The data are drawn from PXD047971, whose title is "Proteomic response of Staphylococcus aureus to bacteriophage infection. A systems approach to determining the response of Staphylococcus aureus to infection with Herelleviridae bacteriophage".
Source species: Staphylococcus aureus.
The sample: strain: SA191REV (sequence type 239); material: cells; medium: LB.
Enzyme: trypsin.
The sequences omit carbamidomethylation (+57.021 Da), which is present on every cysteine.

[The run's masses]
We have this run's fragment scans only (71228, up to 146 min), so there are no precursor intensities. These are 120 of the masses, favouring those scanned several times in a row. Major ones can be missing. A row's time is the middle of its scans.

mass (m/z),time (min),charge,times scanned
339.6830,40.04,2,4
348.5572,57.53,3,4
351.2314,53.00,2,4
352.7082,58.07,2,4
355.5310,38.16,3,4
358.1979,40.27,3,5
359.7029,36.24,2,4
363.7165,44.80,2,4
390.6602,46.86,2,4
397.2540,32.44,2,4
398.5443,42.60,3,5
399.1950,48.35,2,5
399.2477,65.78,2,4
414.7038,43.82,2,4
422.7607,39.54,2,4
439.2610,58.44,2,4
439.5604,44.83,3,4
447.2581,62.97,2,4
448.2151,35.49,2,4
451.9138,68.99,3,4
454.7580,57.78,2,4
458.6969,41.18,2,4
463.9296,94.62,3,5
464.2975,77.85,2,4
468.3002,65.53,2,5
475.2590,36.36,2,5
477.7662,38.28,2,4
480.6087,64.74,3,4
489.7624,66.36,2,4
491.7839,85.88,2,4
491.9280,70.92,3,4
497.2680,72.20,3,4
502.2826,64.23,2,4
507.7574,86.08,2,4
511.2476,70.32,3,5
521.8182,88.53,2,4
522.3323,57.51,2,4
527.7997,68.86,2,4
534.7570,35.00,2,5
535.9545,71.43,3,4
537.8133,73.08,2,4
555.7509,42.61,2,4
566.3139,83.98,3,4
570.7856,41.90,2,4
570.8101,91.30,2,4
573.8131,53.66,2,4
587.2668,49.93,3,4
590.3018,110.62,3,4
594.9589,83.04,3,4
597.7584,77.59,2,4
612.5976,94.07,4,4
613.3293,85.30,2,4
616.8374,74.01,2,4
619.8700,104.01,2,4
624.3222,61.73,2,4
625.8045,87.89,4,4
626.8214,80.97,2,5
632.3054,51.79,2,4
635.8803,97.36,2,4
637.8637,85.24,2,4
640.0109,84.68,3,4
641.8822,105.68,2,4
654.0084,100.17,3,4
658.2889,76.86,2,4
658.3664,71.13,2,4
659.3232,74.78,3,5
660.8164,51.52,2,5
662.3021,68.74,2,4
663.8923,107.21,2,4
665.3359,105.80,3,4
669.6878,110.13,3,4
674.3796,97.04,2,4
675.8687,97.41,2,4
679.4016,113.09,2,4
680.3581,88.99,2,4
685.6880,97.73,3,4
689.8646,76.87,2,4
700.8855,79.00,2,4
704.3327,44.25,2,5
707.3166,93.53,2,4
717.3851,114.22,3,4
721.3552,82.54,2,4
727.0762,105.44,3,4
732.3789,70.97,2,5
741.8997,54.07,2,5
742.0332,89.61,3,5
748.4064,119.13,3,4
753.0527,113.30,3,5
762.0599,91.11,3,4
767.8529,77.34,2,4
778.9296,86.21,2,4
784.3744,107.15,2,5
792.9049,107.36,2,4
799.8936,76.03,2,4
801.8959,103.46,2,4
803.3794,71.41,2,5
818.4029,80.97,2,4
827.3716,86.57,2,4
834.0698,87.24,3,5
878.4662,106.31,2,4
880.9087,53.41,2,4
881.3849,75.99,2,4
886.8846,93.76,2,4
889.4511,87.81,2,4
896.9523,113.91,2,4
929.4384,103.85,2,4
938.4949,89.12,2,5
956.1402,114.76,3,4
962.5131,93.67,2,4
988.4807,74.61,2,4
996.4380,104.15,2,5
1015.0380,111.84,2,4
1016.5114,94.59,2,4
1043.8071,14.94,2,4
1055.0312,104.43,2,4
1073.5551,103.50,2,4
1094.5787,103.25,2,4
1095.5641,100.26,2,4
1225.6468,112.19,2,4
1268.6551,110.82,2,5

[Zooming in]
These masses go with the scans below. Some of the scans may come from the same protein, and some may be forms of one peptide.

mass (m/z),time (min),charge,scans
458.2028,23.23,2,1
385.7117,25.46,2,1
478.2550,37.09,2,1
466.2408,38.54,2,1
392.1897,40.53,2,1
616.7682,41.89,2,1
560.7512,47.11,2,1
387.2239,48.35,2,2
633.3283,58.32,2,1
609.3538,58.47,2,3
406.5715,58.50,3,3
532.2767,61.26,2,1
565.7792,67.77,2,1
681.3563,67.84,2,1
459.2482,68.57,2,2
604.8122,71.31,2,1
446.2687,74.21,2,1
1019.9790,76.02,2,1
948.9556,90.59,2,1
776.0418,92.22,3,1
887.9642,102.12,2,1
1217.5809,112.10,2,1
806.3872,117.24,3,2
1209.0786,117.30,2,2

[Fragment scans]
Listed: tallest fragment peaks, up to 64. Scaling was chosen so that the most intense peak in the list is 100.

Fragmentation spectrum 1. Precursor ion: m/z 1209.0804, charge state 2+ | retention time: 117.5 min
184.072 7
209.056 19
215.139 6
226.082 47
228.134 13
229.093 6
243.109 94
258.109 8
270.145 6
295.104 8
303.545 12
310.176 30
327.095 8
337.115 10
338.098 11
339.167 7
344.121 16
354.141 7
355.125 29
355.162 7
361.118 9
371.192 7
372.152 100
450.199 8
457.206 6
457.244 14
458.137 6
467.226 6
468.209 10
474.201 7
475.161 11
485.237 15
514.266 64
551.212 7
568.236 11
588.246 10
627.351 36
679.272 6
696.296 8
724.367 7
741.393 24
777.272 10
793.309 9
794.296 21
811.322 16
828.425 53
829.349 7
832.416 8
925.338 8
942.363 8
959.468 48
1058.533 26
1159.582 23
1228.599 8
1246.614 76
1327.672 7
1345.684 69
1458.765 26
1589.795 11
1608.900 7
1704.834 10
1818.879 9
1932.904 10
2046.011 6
Fragment annotation:
  310.176 y2 +YK
  457.244 y3 +F
  514.266 y4 +G
  627.351 y5 +L
  741.393 y6 +N
  828.425 y7 +S
  959.468 y8 +M
  1058.533 y9 +V
  1159.582 y10 +T
  1246.614 y11 +S
  1345.684 y12 +V
  1458.765 y13 +I
  1589.795 y14 +M
  1704.834 y15 +D
  1818.879 y16 +N
  1932.904 y17 +N
  2046.011 y18 +L
  243.109 b2 +NQ
  372.152 b3 +E
  485.237 b4 +L
  724.367 y6-NH3
  1228.599 y11-H2O
  1327.672 y12-H2O
  226.082 b2-NH3
  354.141 b3-H2O
  355.125 b3-NH3
  467.226 b4-H2O
  468.209 b4-NH3
  696.296 b6-NH3
  811.322 b7-NH3
  942.363 b8-NH3
  228.134 LN internal
  229.093 NN internal
  258.109 QE internal
  344.121 NND internal
  361.118 NDM internal
  371.192 QEL internal
  457.206 LNND internal
  474.201 NDMI internal
  475.161 NNDM internal
Best candidate: NQELNNDMIVSTVMSNLGFYK [firm]

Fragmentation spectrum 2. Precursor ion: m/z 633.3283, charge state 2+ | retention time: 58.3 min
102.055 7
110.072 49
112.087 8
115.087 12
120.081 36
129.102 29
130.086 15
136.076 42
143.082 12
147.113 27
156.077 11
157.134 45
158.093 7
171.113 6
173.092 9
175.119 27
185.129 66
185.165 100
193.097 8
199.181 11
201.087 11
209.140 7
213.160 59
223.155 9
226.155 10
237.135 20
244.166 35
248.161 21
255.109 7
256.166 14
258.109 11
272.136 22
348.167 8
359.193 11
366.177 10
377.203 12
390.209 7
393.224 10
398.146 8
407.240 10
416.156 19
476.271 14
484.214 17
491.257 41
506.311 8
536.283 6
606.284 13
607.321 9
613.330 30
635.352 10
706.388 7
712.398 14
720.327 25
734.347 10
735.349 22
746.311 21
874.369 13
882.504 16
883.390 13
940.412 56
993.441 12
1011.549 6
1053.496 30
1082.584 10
Fragment annotation:
  175.119 y1 +R
  390.209 y3 +TN
  491.257 y4 +T
  606.284 y5 +D
  720.327 y6 +N
  883.390 y7 +Y
  940.412 y8 +G
  1053.496 y9 +L
  213.160 b2 +VL
  158.093 y1-NH3
  272.136 y2-NH3
  185.165 a2
  112.087 Imm-R-NH3
  136.076 Imm-Y
Best candidate: VLLGYNDTTNR [firm]

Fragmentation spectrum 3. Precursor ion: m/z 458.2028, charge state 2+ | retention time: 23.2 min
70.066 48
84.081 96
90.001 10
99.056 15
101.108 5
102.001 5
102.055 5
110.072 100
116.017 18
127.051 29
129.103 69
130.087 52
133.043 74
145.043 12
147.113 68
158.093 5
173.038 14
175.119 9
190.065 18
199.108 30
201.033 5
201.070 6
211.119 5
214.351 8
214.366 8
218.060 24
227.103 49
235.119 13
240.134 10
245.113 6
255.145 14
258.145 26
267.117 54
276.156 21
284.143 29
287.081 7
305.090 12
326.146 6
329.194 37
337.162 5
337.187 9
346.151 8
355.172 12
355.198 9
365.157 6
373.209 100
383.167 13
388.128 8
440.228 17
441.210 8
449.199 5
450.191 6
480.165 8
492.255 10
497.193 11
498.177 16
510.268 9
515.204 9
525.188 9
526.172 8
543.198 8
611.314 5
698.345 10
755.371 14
Fragment annotation:
  147.113 y1 +K
  276.156 y2 +E
  373.209 y3 +P
  510.268 y4 +H
  611.314 y5 +T
  698.345 y6 +S
  755.371 y7 +G
  218.060 b2 +CG
  305.090 b3 +S
  543.198 b5 +TH
  129.103 y1-H2O
  130.087 y1-NH3
  258.145 y2-H2O
  355.198 y3-H2O
  492.255 y4-H2O
  287.081 b3-H2O
  388.128 b4-H2O
  525.188 b5-H2O
  133.043 a1
  190.065 a2
  515.204 a5
  449.199 parent-H2O(2+)
  199.108 PE-CO internal
  227.103 PE internal
  235.119 HP internal
  326.146 STH internal
  383.167 GSTH internal
  70.066 Imm-P
  84.081 Imm-K-NH3
  101.108 Imm-K
  102.055 Imm-E
  110.072 Imm-H
Best candidate: CGSTHPEK [firm]

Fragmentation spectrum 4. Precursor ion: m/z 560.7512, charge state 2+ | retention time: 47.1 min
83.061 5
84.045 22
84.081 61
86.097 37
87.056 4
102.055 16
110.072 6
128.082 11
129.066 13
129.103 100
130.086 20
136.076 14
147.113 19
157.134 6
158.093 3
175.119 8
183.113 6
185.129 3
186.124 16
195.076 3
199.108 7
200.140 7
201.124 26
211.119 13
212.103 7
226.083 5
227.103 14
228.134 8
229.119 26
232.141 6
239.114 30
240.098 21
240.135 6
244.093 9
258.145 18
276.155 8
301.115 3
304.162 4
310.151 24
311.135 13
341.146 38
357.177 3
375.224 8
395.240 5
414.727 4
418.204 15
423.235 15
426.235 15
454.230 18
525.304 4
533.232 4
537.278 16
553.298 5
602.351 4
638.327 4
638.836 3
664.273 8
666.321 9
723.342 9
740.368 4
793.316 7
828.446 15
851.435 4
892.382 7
Fragment annotation:
  175.119 y1 +R
  232.141 y2 +G
  418.204 y4 +GE
  533.232 y5 +N(deam)
  664.273 y6 +M
  793.316 y7 +E
  892.382 y8 +V
  229.119 b2 +VE
  158.093 y1-NH3
  201.124 a2
  84.045 Imm-E-H2O
  102.055 Imm-E
Best candidate: VEVEMN(deam)GEGR [good]

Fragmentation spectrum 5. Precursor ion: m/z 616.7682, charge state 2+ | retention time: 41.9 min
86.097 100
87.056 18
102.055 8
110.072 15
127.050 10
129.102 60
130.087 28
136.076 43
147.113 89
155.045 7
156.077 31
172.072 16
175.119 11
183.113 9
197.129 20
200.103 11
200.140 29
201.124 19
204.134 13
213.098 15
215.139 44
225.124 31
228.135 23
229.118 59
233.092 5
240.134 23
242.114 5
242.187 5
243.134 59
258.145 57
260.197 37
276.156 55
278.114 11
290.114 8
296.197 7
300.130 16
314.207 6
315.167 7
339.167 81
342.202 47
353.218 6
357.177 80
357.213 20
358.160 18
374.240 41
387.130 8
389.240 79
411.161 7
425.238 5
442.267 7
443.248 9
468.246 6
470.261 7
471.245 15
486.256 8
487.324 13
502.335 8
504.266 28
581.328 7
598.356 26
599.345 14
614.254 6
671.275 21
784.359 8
Fragment annotation:
  156.077 y1 +H
  213.098 y2 +G
  300.130 y3 +S
  614.254 y6 +GEQ
  671.275 y7 +G
  784.359 y8 +L
  172.072 b2 +GN
  411.161 y4-NH3
  155.045 b2-NH3
  86.097 Imm-L/I
  87.056 Imm-N
  102.055 Imm-E
  110.072 Imm-H
  136.076 Imm-Y
Best candidate: GNYNLGGEQSGH [good]

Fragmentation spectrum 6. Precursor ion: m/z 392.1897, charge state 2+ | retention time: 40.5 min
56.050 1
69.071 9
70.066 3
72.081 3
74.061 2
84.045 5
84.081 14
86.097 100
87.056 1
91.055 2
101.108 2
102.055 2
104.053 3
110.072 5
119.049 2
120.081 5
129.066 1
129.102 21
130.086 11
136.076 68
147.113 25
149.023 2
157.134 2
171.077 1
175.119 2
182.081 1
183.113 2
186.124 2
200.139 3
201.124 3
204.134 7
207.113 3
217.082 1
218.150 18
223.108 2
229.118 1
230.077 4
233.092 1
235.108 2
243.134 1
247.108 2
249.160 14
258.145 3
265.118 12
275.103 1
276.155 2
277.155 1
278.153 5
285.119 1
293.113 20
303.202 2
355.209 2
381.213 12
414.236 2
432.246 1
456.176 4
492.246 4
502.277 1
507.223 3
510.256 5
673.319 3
Fragment annotation:
  147.113 y1 +K
  278.153 y2 +M
  507.223 y5 +GGD
  277.155 b2 +LY
  129.102 y1-H2O
  130.086 y1-NH3
  249.160 a2
  230.077 GGD internal
  84.081 Imm-K-NH3
  86.097 Imm-L/I
  101.108 Imm-K
  104.053 Imm-M
  136.076 Imm-Y
Best candidate: LYGGDMK [fair]

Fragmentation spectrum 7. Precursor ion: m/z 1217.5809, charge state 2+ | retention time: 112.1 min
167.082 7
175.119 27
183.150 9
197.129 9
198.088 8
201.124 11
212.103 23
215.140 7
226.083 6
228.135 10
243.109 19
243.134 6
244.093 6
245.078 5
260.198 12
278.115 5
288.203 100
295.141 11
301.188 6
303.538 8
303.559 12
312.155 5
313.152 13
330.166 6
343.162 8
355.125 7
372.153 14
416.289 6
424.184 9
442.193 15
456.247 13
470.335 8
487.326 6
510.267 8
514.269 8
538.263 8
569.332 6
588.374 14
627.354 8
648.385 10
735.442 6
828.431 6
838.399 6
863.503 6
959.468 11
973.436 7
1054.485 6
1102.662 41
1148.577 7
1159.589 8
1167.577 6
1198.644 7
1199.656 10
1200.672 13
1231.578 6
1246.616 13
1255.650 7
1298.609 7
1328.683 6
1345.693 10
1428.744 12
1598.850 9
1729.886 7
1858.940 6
Fragment annotation:
  514.269 y4
  627.354 y5 +L
  828.431 y7 +SN
  959.468 y8 +M
  1159.589 y10 +TV
  1246.616 y11 +S
  1345.693 y12 +V
  243.109 b2 +NQ
  372.153 b3 +E
  1328.683 y12-NH3
  226.083 b2-NH3
  355.125 b3-NH3
Best candidate: NQELNNDM(ox)IVSTVMSNLGFYK as its M+1 isotope [good]

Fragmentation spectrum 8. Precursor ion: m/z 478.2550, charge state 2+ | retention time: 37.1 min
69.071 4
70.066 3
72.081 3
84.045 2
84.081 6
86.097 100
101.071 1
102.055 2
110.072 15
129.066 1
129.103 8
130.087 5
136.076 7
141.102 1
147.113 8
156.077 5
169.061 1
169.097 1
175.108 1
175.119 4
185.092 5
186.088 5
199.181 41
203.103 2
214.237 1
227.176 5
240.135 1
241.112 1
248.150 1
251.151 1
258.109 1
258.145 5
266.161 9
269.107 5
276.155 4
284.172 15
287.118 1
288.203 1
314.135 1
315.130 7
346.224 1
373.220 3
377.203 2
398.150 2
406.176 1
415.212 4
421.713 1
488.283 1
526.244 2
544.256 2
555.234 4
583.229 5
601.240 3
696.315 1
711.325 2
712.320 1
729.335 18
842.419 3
Fragment annotation:
  147.113 y1 +K
  284.172 y2 +H
  415.212 y3 +M
  544.256 y4 +E
  729.335 y6 +GQ
  842.419 y7 +I
  421.713 y7(2+)
  227.176 b2 +II
  129.103 y1-H2O
  130.087 y1-NH3
  266.161 y2-H2O
  526.244 y4-H2O
  711.325 y6-H2O
  199.181 a2
  186.088 GQ internal
  241.112 MH-CO internal
  258.109 QE internal
  269.107 MH internal
  315.130 GQE internal
  398.150 EMH internal
  84.045 Imm-E-H2O
  84.081 Imm-K-NH3
  86.097 Imm-L/I
  101.071 Imm-Q
  102.055 Imm-E
  110.072 Imm-H
Best candidate: IIGQEMHK [firm]

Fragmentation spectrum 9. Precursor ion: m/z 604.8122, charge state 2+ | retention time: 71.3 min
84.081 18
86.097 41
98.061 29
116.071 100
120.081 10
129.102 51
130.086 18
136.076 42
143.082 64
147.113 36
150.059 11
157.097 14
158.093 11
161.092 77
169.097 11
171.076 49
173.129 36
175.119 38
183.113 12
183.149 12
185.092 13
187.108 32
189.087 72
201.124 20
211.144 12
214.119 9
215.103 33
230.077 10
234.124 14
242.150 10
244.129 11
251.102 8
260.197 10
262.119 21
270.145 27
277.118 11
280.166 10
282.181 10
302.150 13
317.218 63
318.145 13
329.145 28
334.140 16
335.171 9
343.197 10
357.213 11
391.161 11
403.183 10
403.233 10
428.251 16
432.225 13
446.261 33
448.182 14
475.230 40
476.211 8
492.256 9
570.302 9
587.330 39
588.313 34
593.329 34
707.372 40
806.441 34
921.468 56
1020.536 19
Fragment annotation:
  147.113 y1 +K
  260.197 y2 +L
  317.218 y3 +G
  446.261 y4 +E
  593.329 y5 +F
  707.372 y6 +N
  806.441 y7 +V
  921.468 y8 +D
  1020.536 y9 +V
  189.087 b2 +ST
  403.183 b4 +VD
  129.102 y1-H2O
  130.086 y1-NH3
  428.251 y4-H2O
  171.076 b2-H2O
  270.145 b3-H2O
  161.092 a2
  173.129 TV-CO internal
  183.113 TV-H2O internal
  187.108 VD-CO internal
  201.124 TV internal
  214.119 VN internal
  215.103 VD internal
  234.124 NF-CO internal
  262.119 NF internal
  277.118 FE internal
  329.145 DVN internal
  334.140 FEG internal
  391.161 NFE internal
  448.182 NFEG internal
  476.211 DVNF internal
  84.081 Imm-K-NH3
  86.097 Imm-L/I
  120.081 Imm-F
Best candidate: STVDVNFEGLK [firm]

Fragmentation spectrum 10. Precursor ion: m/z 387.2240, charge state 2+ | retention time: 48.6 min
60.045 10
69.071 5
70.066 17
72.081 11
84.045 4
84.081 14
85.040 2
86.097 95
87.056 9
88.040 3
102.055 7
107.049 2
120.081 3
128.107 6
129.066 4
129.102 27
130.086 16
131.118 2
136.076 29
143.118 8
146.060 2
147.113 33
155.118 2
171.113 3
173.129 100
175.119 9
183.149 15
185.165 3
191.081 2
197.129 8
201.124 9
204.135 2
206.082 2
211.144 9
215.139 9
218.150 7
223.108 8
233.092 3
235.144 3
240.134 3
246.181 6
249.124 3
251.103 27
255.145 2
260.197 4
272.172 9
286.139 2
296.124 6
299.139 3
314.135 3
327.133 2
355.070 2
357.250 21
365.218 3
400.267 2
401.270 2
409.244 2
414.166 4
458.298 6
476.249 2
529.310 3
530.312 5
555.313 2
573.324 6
Fragment annotation:
  147.113 y1 +K
  260.197 y2 +I
  357.250 y3 +P
  458.298 y4 +T
  573.324 y5 +D
  201.124 b2 +SL
  129.102 y1-H2O
  130.086 y1-NH3
  555.313 y5-H2O
  60.045 a1
  173.129 a2
  183.149 PI-CO internal
  211.144 PI internal
  296.124 DTP-H2O internal
  314.135 DTP internal
  70.066 Imm-P
  84.081 Imm-K-NH3
  86.097 Imm-L/I
  88.040 Imm-D
Best candidate: SLDTPIK [firm]

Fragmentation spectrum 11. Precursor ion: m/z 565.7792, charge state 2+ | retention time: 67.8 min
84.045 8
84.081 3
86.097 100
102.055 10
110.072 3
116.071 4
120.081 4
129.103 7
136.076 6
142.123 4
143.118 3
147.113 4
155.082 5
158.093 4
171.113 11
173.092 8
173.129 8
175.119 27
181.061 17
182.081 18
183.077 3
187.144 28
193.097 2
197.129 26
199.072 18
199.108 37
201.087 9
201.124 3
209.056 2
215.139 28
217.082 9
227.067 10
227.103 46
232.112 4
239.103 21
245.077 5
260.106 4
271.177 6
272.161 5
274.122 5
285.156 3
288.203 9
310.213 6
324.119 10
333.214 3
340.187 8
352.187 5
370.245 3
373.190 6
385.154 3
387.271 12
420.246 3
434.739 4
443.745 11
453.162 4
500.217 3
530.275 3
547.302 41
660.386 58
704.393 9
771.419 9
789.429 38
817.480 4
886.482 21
Fragment annotation:
  175.119 y1 +R
  288.203 y2 +L
  387.271 y3 +V
  547.302 y4 +C
  660.386 y5 +L
  789.429 y6 +E
  886.482 y7 +P
  443.745 y7(2+)
  245.077 b2 +ED
  158.093 y1-NH3
  271.177 y2-NH3
  370.245 y3-NH3
  530.275 y4-NH3
  771.419 y6-H2O
  434.739 y7-H2O(2+)
  227.067 b2-H2O
  324.119 b3-H2O
  453.162 b4-H2O
  102.055 a1
  217.082 a2
  199.108 PE-CO internal
  227.103 PE internal
  232.112 CV-CO internal
  260.106 CV internal
  274.122 LC internal
  340.187 PEL internal
  373.190 LCV internal
  500.217 PELC internal
  84.045 Imm-E-H2O
  86.097 Imm-L/I
Best candidate: EDPELCVLR [firm]

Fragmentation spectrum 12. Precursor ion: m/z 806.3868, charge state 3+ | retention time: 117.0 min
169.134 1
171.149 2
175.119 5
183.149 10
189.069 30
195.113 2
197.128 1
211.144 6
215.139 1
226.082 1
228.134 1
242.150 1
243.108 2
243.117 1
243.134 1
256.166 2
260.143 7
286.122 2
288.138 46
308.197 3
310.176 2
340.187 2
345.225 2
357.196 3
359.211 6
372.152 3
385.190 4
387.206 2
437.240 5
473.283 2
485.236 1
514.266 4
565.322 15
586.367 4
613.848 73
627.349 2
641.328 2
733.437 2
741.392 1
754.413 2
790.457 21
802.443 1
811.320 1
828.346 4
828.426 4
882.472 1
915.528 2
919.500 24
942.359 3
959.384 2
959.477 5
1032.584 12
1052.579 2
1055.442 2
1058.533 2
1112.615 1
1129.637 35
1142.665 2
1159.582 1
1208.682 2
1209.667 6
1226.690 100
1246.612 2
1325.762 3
Same neutral mass as scan 1, in a different charge state. Recurring here: that scan's y2, y4, y5, y6, y7, y9, y10 and y11.
Fragment annotation:
  310.176 y2 +YK
  514.266 y4 +GF
  627.349 y5 +L
  741.392 y6 +N
  828.426 y7 +S
  1058.533 y9 +VM
  1159.582 y10 +T
  1246.612 y11 +S
  243.108 b2 +NQ
  372.152 b3 +E
  485.236 b4 +L
  828.346 b7 +NND
  959.384 b8 +M
  226.082 b2-NH3
  811.320 b7-NH3
  942.359 b8-NH3
  1055.442 b9-NH3
Best candidate: NQELNNDMIVSTVMSNLGFYK [good]

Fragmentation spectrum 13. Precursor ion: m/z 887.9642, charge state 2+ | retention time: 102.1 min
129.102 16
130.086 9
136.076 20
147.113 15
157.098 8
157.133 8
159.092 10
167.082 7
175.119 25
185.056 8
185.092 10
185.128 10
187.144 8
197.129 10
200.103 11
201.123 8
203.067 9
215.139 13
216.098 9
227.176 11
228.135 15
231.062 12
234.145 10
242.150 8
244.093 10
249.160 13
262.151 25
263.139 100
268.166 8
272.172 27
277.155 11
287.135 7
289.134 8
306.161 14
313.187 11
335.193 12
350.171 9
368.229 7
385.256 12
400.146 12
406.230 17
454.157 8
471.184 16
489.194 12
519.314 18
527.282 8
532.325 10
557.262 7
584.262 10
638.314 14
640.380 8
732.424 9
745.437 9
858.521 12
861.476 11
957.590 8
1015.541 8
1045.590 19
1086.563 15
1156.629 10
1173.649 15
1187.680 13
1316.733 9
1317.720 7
Fragment annotation:
  147.113 y1 +K
  234.145 y2 +S
  335.193 y3 +T
  406.230 y4 +A
  519.314 y5 +L
  732.424 y7 +NV
  861.476 y8 +E
  1045.590 y10 +AI
  1173.649 y11 +Q
  203.067 b2 +SN(deam)
  489.194 b5 +SQA
  129.102 y1-H2O
  130.086 y1-NH3
  1156.629 y11-NH3
  185.056 b2-H2O
  400.146 b4-H2O
  471.184 b5-H2O
  584.262 b6-H2O
  287.135 SQA internal
  313.187 QAI internal
Best candidate: SN(deam)SQAIQAIENVLATSK [good]

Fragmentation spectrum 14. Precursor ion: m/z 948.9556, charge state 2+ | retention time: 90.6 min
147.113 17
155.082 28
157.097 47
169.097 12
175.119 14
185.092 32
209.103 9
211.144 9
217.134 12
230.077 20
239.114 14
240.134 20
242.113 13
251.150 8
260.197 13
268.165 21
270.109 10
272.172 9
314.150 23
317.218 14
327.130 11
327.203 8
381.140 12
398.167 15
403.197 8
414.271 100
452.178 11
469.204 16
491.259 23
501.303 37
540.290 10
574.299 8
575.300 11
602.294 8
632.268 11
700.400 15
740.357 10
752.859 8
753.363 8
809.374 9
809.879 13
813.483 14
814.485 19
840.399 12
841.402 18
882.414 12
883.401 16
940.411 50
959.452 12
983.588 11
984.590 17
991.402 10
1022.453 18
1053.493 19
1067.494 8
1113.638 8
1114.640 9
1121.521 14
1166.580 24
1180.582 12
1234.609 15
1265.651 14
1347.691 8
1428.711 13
Relative to scan 2, the neutral mass is about 631.25 Da heavier. Shared peaks include scan 2's y1, y4, y8 and y9.
Fragment annotation:
  175.119 y1 +R
  491.259 y4 +TTN
  940.411 y8
  1053.493 y9 +L
  1166.580 y10 +L
  1265.651 y11 +V
  1428.711 y12 +Y
  230.077 b2 +DN
  327.130 b3 +P
  398.167 b4 +A
  469.204 b5 +A
  632.268 b6 +Y
  381.140 b4-NH3
  452.178 b5-NH3
  240.134 PAA internal
  403.197 PAAY internal
Best candidate: DNPAAYVLLGYNDTTNR [firm]
Likely interfering peptide: SPFGGGVHTPELHADNLEGILAQSPGLK (3+), giving y1 147.113, b2 185.092, y2 260.197, y3 317.218, y4 414.271, y5 501.303, b7 602.294, y7 700.400, y8 813.483, b9 840.399, y10 983.588

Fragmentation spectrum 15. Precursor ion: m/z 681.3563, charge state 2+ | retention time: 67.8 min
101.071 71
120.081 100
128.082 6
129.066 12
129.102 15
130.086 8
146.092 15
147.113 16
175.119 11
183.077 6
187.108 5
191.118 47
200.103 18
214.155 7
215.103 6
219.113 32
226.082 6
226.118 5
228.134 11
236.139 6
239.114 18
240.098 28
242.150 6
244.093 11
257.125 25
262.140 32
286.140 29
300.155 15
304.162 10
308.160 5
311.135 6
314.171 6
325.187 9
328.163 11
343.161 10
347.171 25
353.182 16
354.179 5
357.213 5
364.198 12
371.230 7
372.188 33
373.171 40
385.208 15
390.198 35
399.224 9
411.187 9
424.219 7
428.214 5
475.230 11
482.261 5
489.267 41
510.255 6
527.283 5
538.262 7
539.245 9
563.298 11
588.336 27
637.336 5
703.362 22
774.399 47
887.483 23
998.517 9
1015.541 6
Fragment annotation:
  147.113 y1 +K
  262.140 y2 +D
  390.198 y3 +Q
  489.267 y4 +V
  588.336 y5 +V
  703.362 y6 +D
  774.399 y7 +A
  887.483 y8 +I
  1015.541 y9 +Q
  219.113 b2 +FA
  347.171 b3 +Q
  475.230 b4 +Q
  129.102 y1-H2O
  130.086 y1-NH3
  372.188 y3-H2O
  373.171 y3-NH3
  998.517 y9-NH3
  563.298 y10-H2O(2+)
  191.118 a2
  187.108 DV-CO internal
  200.103 AQ internal
  214.155 QI-CO internal
  215.103 DV internal
  228.134 VQ internal
  242.150 QI internal
  244.093 QD internal
  257.125 QQ internal
  286.140 ADV internal
  300.155 IAD internal
  314.171 DVV internal
  328.163 AQQ internal
  343.161 VQD internal
  385.208 ADVV internal
  399.224 IADV internal
  428.214 QIAD internal
  101.071 Imm-Q
  120.081 Imm-F
Best candidate: FAQQIADVVQDK [firm]

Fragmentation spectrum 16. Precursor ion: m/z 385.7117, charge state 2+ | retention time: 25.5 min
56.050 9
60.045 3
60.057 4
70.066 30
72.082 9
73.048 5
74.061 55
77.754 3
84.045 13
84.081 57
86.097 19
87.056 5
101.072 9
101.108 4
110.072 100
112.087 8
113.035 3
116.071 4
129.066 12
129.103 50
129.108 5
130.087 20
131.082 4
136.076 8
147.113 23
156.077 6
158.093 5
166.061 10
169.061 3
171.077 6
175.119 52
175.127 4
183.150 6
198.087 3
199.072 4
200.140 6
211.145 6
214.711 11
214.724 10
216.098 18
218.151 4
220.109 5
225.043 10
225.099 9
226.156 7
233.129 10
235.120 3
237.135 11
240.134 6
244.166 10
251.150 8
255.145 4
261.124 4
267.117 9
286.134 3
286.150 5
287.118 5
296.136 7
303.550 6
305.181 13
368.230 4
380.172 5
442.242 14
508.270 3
Fragment annotation:
  147.113 y1 +K
  218.151 y2 +A
  305.181 y3 +S
  442.242 y4 +H
  216.098 b2 +TN
  129.103 y1-H2O
  130.087 y1-NH3
  200.140 y2-H2O
  198.087 b2-H2O
  199.072 b2-NH3
  74.061 a1
  296.136 HSA internal
  60.045 Imm-S
  84.081 Imm-K-NH3
  86.097 Imm-L/I
  87.056 Imm-N
  101.108 Imm-K
  110.072 Imm-H
Best candidate: TNIHSAK [fair]

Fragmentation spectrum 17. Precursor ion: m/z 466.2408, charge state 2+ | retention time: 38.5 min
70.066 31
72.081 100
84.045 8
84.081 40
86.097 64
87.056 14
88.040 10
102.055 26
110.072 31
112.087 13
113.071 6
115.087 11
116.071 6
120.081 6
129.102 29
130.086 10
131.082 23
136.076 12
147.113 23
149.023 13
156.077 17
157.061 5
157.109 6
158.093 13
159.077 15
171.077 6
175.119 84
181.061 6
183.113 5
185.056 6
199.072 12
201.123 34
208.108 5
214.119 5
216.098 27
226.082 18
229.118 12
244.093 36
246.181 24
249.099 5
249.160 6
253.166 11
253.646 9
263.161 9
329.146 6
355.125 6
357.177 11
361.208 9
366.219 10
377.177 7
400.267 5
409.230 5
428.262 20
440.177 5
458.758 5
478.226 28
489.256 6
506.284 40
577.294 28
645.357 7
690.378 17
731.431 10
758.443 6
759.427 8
Fragment annotation:
  147.113 y1 +K
  246.181 y2 +V
  361.208 y3 +D
  229.118 b2 +VE
  129.102 y1-H2O
  130.086 y1-NH3
  201.123 a2
  72.081 Imm-V
  84.045 Imm-E-H2O
  84.081 Imm-K-NH3
  87.056 Imm-N
  88.040 Imm-D
  102.055 Imm-E
Best candidate: VEENVDVK [firm]

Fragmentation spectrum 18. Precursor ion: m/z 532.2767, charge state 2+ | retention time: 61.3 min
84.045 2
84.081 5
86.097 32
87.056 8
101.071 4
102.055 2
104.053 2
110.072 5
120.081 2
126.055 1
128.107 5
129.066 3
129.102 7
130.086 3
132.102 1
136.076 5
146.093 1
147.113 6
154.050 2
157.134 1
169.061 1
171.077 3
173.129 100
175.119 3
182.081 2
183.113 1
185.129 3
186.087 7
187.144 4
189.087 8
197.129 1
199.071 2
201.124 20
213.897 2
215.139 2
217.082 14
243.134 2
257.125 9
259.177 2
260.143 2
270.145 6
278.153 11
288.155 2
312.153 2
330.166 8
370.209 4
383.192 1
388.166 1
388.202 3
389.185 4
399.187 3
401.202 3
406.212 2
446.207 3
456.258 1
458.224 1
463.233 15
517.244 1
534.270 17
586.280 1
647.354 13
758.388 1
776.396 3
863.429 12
Fragment annotation:
  147.113 y1 +K
  278.153 y2 +M
  406.212 y3 +Q
  463.233 y4 +G
  534.270 y5 +A
  647.354 y6 +L
  776.396 y7 +E
  863.429 y8 +S
  201.124 b2 +SL
  288.155 b3 +S
  129.102 y1-H2O
  130.086 y1-NH3
  260.143 y2-H2O
  388.202 y3-H2O
  389.185 y3-NH3
  446.207 y4-NH3
  517.244 y5-NH3
  758.388 y7-H2O
  183.113 b2-H2O
  270.145 b3-H2O
  399.187 b4-H2O
  173.129 a2
  129.066 AG internal
  157.134 LA-CO internal
  185.129 LA internal
  186.087 GQ internal
  189.087 SE-CO internal
  199.071 SE-H2O internal
  215.139 EL-CO internal
  217.082 SE internal
  243.134 EL internal
  257.125 AGQ internal
  312.153 LSE-H2O internal
  330.166 LSE internal
  370.209 LAGQ internal
  388.166 AGQM internal
  401.202 SELA internal
  84.045 Imm-E-H2O
  84.081 Imm-K-NH3
  86.097 Imm-L/I
  101.071 Imm-Q
  102.055 Imm-E
  104.053 Imm-M
Best candidate: SLSELAGQMK [firm]

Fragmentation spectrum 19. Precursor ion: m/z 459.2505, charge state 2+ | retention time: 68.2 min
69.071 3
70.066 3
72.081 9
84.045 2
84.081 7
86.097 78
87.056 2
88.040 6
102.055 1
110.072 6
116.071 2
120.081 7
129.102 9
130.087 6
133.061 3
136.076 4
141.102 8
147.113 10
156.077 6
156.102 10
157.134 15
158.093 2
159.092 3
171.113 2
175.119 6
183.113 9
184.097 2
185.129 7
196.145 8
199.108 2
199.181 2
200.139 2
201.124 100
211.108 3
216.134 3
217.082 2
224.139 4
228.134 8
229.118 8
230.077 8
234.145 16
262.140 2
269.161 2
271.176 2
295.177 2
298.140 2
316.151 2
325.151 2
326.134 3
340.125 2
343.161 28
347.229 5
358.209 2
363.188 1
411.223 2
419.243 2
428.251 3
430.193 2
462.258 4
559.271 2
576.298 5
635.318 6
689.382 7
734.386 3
Fragment annotation:
  147.113 y1 +K
  234.145 y2 +S
  347.229 y3 +I
  462.258 y4 +D
  576.298 y5 +N
  689.382 y6 +L
  229.118 b2 +DI
  129.102 y1-H2O
  130.087 y1-NH3
  216.134 y2-H2O
  559.271 y5-NH3
  211.108 b2-H2O
  88.040 a1
  201.124 a2
  200.139 LN-CO internal
  228.134 LN internal
  230.077 ND internal
  298.140 DIS-H2O internal
  316.151 DIS internal
  343.161 LND internal
  430.193 NDIS internal
  84.081 Imm-K-NH3
  86.097 Imm-L/I
  87.056 Imm-N
Best candidate: DILNDISK [good]

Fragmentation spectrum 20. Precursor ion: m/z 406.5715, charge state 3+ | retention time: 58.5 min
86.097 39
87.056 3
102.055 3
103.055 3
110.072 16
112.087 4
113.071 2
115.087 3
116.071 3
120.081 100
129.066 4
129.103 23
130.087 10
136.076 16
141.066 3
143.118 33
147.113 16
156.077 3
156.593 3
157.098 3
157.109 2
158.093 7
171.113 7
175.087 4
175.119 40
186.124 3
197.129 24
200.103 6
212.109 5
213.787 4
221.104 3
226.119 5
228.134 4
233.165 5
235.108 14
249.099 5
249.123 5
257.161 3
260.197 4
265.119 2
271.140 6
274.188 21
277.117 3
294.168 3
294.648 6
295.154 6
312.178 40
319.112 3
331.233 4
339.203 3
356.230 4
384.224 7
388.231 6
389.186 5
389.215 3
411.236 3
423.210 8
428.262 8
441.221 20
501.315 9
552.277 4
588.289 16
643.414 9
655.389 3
Fragment annotation:
  175.119 y1 +R
  274.188 y2 +V
  388.231 y3 +N
  501.315 y4 +I
  389.215 b3 +KYP
  157.109 y1-H2O
  158.093 y1-NH3
  257.161 y2-NH3
  86.097 Imm-L/I
  87.056 Imm-N
  112.087 Imm-R-NH3
  136.076 Imm-Y
Best candidate: KYPQSLINVR [firm]

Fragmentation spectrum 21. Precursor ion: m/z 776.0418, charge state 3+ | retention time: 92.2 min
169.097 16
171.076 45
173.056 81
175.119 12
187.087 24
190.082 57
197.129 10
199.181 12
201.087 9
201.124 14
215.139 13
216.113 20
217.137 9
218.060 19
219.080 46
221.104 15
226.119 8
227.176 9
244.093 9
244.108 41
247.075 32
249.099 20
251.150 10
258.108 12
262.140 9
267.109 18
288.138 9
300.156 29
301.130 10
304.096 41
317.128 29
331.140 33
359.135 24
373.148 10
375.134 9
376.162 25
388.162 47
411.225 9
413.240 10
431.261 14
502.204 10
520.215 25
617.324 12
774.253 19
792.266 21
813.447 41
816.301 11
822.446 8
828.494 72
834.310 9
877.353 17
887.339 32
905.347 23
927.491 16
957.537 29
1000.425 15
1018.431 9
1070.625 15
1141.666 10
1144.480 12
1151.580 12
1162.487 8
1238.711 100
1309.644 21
Fragment annotation:
  431.261 y4
  617.324 y6 +AD
  813.447 y8 +PV
  927.491 y9 +N
  1151.580 y11 +SH
  1309.644 y13 +SA
  247.075 b2 +DM
  304.096 b3 +G
  375.134 b4 +A
  219.080 a2
Best candidate: DMGAELGVMISASHNPVADNGIK [good]

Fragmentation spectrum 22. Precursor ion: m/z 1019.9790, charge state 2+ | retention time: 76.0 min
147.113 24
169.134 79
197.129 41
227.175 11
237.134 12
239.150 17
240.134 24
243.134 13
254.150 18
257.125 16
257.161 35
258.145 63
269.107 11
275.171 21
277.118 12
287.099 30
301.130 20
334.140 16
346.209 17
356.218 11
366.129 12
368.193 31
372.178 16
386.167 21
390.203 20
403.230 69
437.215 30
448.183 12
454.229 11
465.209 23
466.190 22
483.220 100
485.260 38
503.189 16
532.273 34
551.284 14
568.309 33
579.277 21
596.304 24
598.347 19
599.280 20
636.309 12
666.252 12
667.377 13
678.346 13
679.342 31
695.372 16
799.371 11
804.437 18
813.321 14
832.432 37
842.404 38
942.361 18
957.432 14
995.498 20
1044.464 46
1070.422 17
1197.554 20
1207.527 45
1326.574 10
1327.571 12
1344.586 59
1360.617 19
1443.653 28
Fragment annotation:
  147.113 y1 +K
  275.171 y2 +Q
  346.209 y3 +A
  403.230 y4 +G
  532.273 y5 +E
  679.342 y6 +F
  842.404 y7 +Y
  957.432 y8 +D
  1044.464 y9 +S
  1207.527 y10 +Y
  1344.586 y11 +H
  1443.653 y12 +V
  197.129 b2 +PV
  254.150 b3 +G
  368.193 b4 +N
  483.220 b5 +D
  596.304 b6 +I
  695.372 b7 +V
  832.432 b8 +H
  995.498 b9 +Y
  1197.554 b11 +SD
  599.280 b11(2+)
  1360.617 b12 +Y
  257.161 y2-H2O
  258.145 y2-NH3
  1326.574 y11-H2O
  1327.571 y11-NH3
  465.209 b5-H2O
  466.190 b5-NH3
  579.277 b6-NH3
  678.346 b7-NH3
  169.134 a2
  568.309 a6
  667.377 a7
  804.437 a8
  237.134 VH internal
  257.125 GAQ internal
  277.118 FE internal
  287.099 GND internal
  301.130 HY internal
  334.140 FEG internal
  366.129 YSD internal
  386.167 VGND internal
  503.189 HYSD internal
Best candidate: PVGNDIVHYSDYFEGAQK [firm]

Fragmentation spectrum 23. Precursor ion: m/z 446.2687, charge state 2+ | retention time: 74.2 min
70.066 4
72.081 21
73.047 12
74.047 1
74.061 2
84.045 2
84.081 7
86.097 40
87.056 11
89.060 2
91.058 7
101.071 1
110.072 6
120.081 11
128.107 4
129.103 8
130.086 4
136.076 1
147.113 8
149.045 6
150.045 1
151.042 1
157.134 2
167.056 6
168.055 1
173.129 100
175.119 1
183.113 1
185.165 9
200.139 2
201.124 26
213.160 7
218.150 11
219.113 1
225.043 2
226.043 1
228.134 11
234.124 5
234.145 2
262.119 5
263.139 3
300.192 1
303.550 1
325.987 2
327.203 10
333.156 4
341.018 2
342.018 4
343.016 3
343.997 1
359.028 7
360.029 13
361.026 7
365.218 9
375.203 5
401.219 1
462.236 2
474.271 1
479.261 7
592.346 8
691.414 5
Fragment annotation:
  147.113 y1 +K
  218.150 y2 +A
  365.218 y3 +F
  479.261 y4 +N
  592.346 y5 +L
  691.414 y6 +V
  201.124 b2 +SL
  300.192 b3 +V
  129.103 y1-H2O
  130.086 y1-NH3
  200.139 y2-H2O
  462.236 y4-NH3
  183.113 b2-H2O
  173.129 a2
  185.165 LV-CO internal
  213.160 LV internal
  219.113 FA internal
  228.134 LN internal
  234.124 NF-CO internal
  262.119 NF internal
  327.203 VLN internal
  333.156 NFA internal
  375.203 LNF internal
  474.271 VLNF internal
  72.081 Imm-V
  84.081 Imm-K-NH3
  86.097 Imm-L/I
  87.056 Imm-N
  120.081 Imm-F
Best candidate: SLVLNFAK [firm]

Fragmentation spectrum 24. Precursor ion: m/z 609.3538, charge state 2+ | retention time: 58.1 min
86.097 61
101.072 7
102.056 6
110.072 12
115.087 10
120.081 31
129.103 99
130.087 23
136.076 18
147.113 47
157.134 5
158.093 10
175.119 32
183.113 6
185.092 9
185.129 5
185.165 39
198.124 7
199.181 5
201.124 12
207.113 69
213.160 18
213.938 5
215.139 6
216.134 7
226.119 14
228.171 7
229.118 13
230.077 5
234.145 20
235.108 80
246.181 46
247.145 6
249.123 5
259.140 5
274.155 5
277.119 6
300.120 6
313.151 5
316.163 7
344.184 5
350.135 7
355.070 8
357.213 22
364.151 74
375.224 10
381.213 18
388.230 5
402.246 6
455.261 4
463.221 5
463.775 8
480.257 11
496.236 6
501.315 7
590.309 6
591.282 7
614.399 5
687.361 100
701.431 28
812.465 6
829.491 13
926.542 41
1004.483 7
Same neutral mass as scan 20, at another charge and at about the same time. Shared peaks include scan 20's y1, y3 and y4.
Fragment annotation:
  175.119 y1 +R
  388.230 y3 +NV
  501.315 y4 +I
  614.399 y5 +L
  701.431 y6 +S
  829.491 y7 +Q
  926.542 y8 +P
  463.775 y8(2+)
  158.093 y1-NH3
  455.261 y8-NH3(2+)
  274.155 b2-H2O
  812.465 b7-H2O
  313.151 PQS internal
  86.097 Imm-L/I
  101.072 Imm-Q
  136.076 Imm-Y
Best candidate: KYPQSLINVR [firm]

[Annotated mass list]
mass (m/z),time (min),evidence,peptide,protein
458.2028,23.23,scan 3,CGSTHPEK,glmM
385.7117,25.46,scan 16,TNIHSAK (uncertain),"ydaG, if the peptide is right"
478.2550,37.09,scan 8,IIGQEMHK,glmM
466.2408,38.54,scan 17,VEENVDVK,glmM
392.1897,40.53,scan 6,LYGGDMK (uncertain),"blaI, if the peptide is right"
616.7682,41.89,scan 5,GNYNLGGEQSGH,glmM
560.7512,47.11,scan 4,VEVEMN(deam)GEGR,glmM
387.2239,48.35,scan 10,SLDTPIK,ydaG
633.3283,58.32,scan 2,VLLGYNDTTNR,ydaG
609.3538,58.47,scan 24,KYPQSLINVR,glmM
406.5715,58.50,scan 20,KYPQSLINVR,glmM
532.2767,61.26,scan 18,SLSELAGQMK,glmM
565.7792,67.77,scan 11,EDPELCVLR,ydaG
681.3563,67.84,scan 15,FAQQIADVVQDK,glmM
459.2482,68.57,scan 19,DILNDISK,blaI
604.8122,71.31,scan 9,STVDVNFEGLK,glmM
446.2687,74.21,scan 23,SLVLNFAK,blaI
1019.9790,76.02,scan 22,PVGNDIVHYSDYFEGAQK,glmM
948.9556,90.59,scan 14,DNPAAYVLLGYNDTTNR,ydaG
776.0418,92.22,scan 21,DMGAELGVMISASHNPVADNGIK,glmM
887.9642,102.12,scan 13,SN(deam)SQAIQAIENVLATSK,ydaG
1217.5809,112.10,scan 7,NQELNNDM(ox)IVSTVMSNLGFYK as its M+1 isotope,glmM
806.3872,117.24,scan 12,NQELNNDMIVSTVMSNLGFYK,glmM
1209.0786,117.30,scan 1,NQELNNDMIVSTVMSNLGFYK,glmM

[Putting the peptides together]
- Scans 1, 3, 4, 5, 7, 8, 9, 12, 15, 17, 18, 20, 21, 22 and 24: 12 peptides of Phosphoglucosamine mutase (glmM, P65704). These scans cover residues 90-112, 143-160, 167-177, 218-225, 266-294, 320-331, 360-379, 386-393, 399-408 and 435-446 of its 451 residues.
- Scans 2, 10, 11, 13 and 14: 5 peptides of General stress protein (ydaG, A0A0D1JS50). These scans cover residues 2-18, 60-76, 110-118 and 131-137 of its 140 residues. Scan 16 may belong here too.
- Scans 19 and 23: 2 peptides of Penicillinase repressor (blaI, P0A042). These scans cover residues 97-104 and 118-125 of its 126 residues. Scan 6 may belong here too.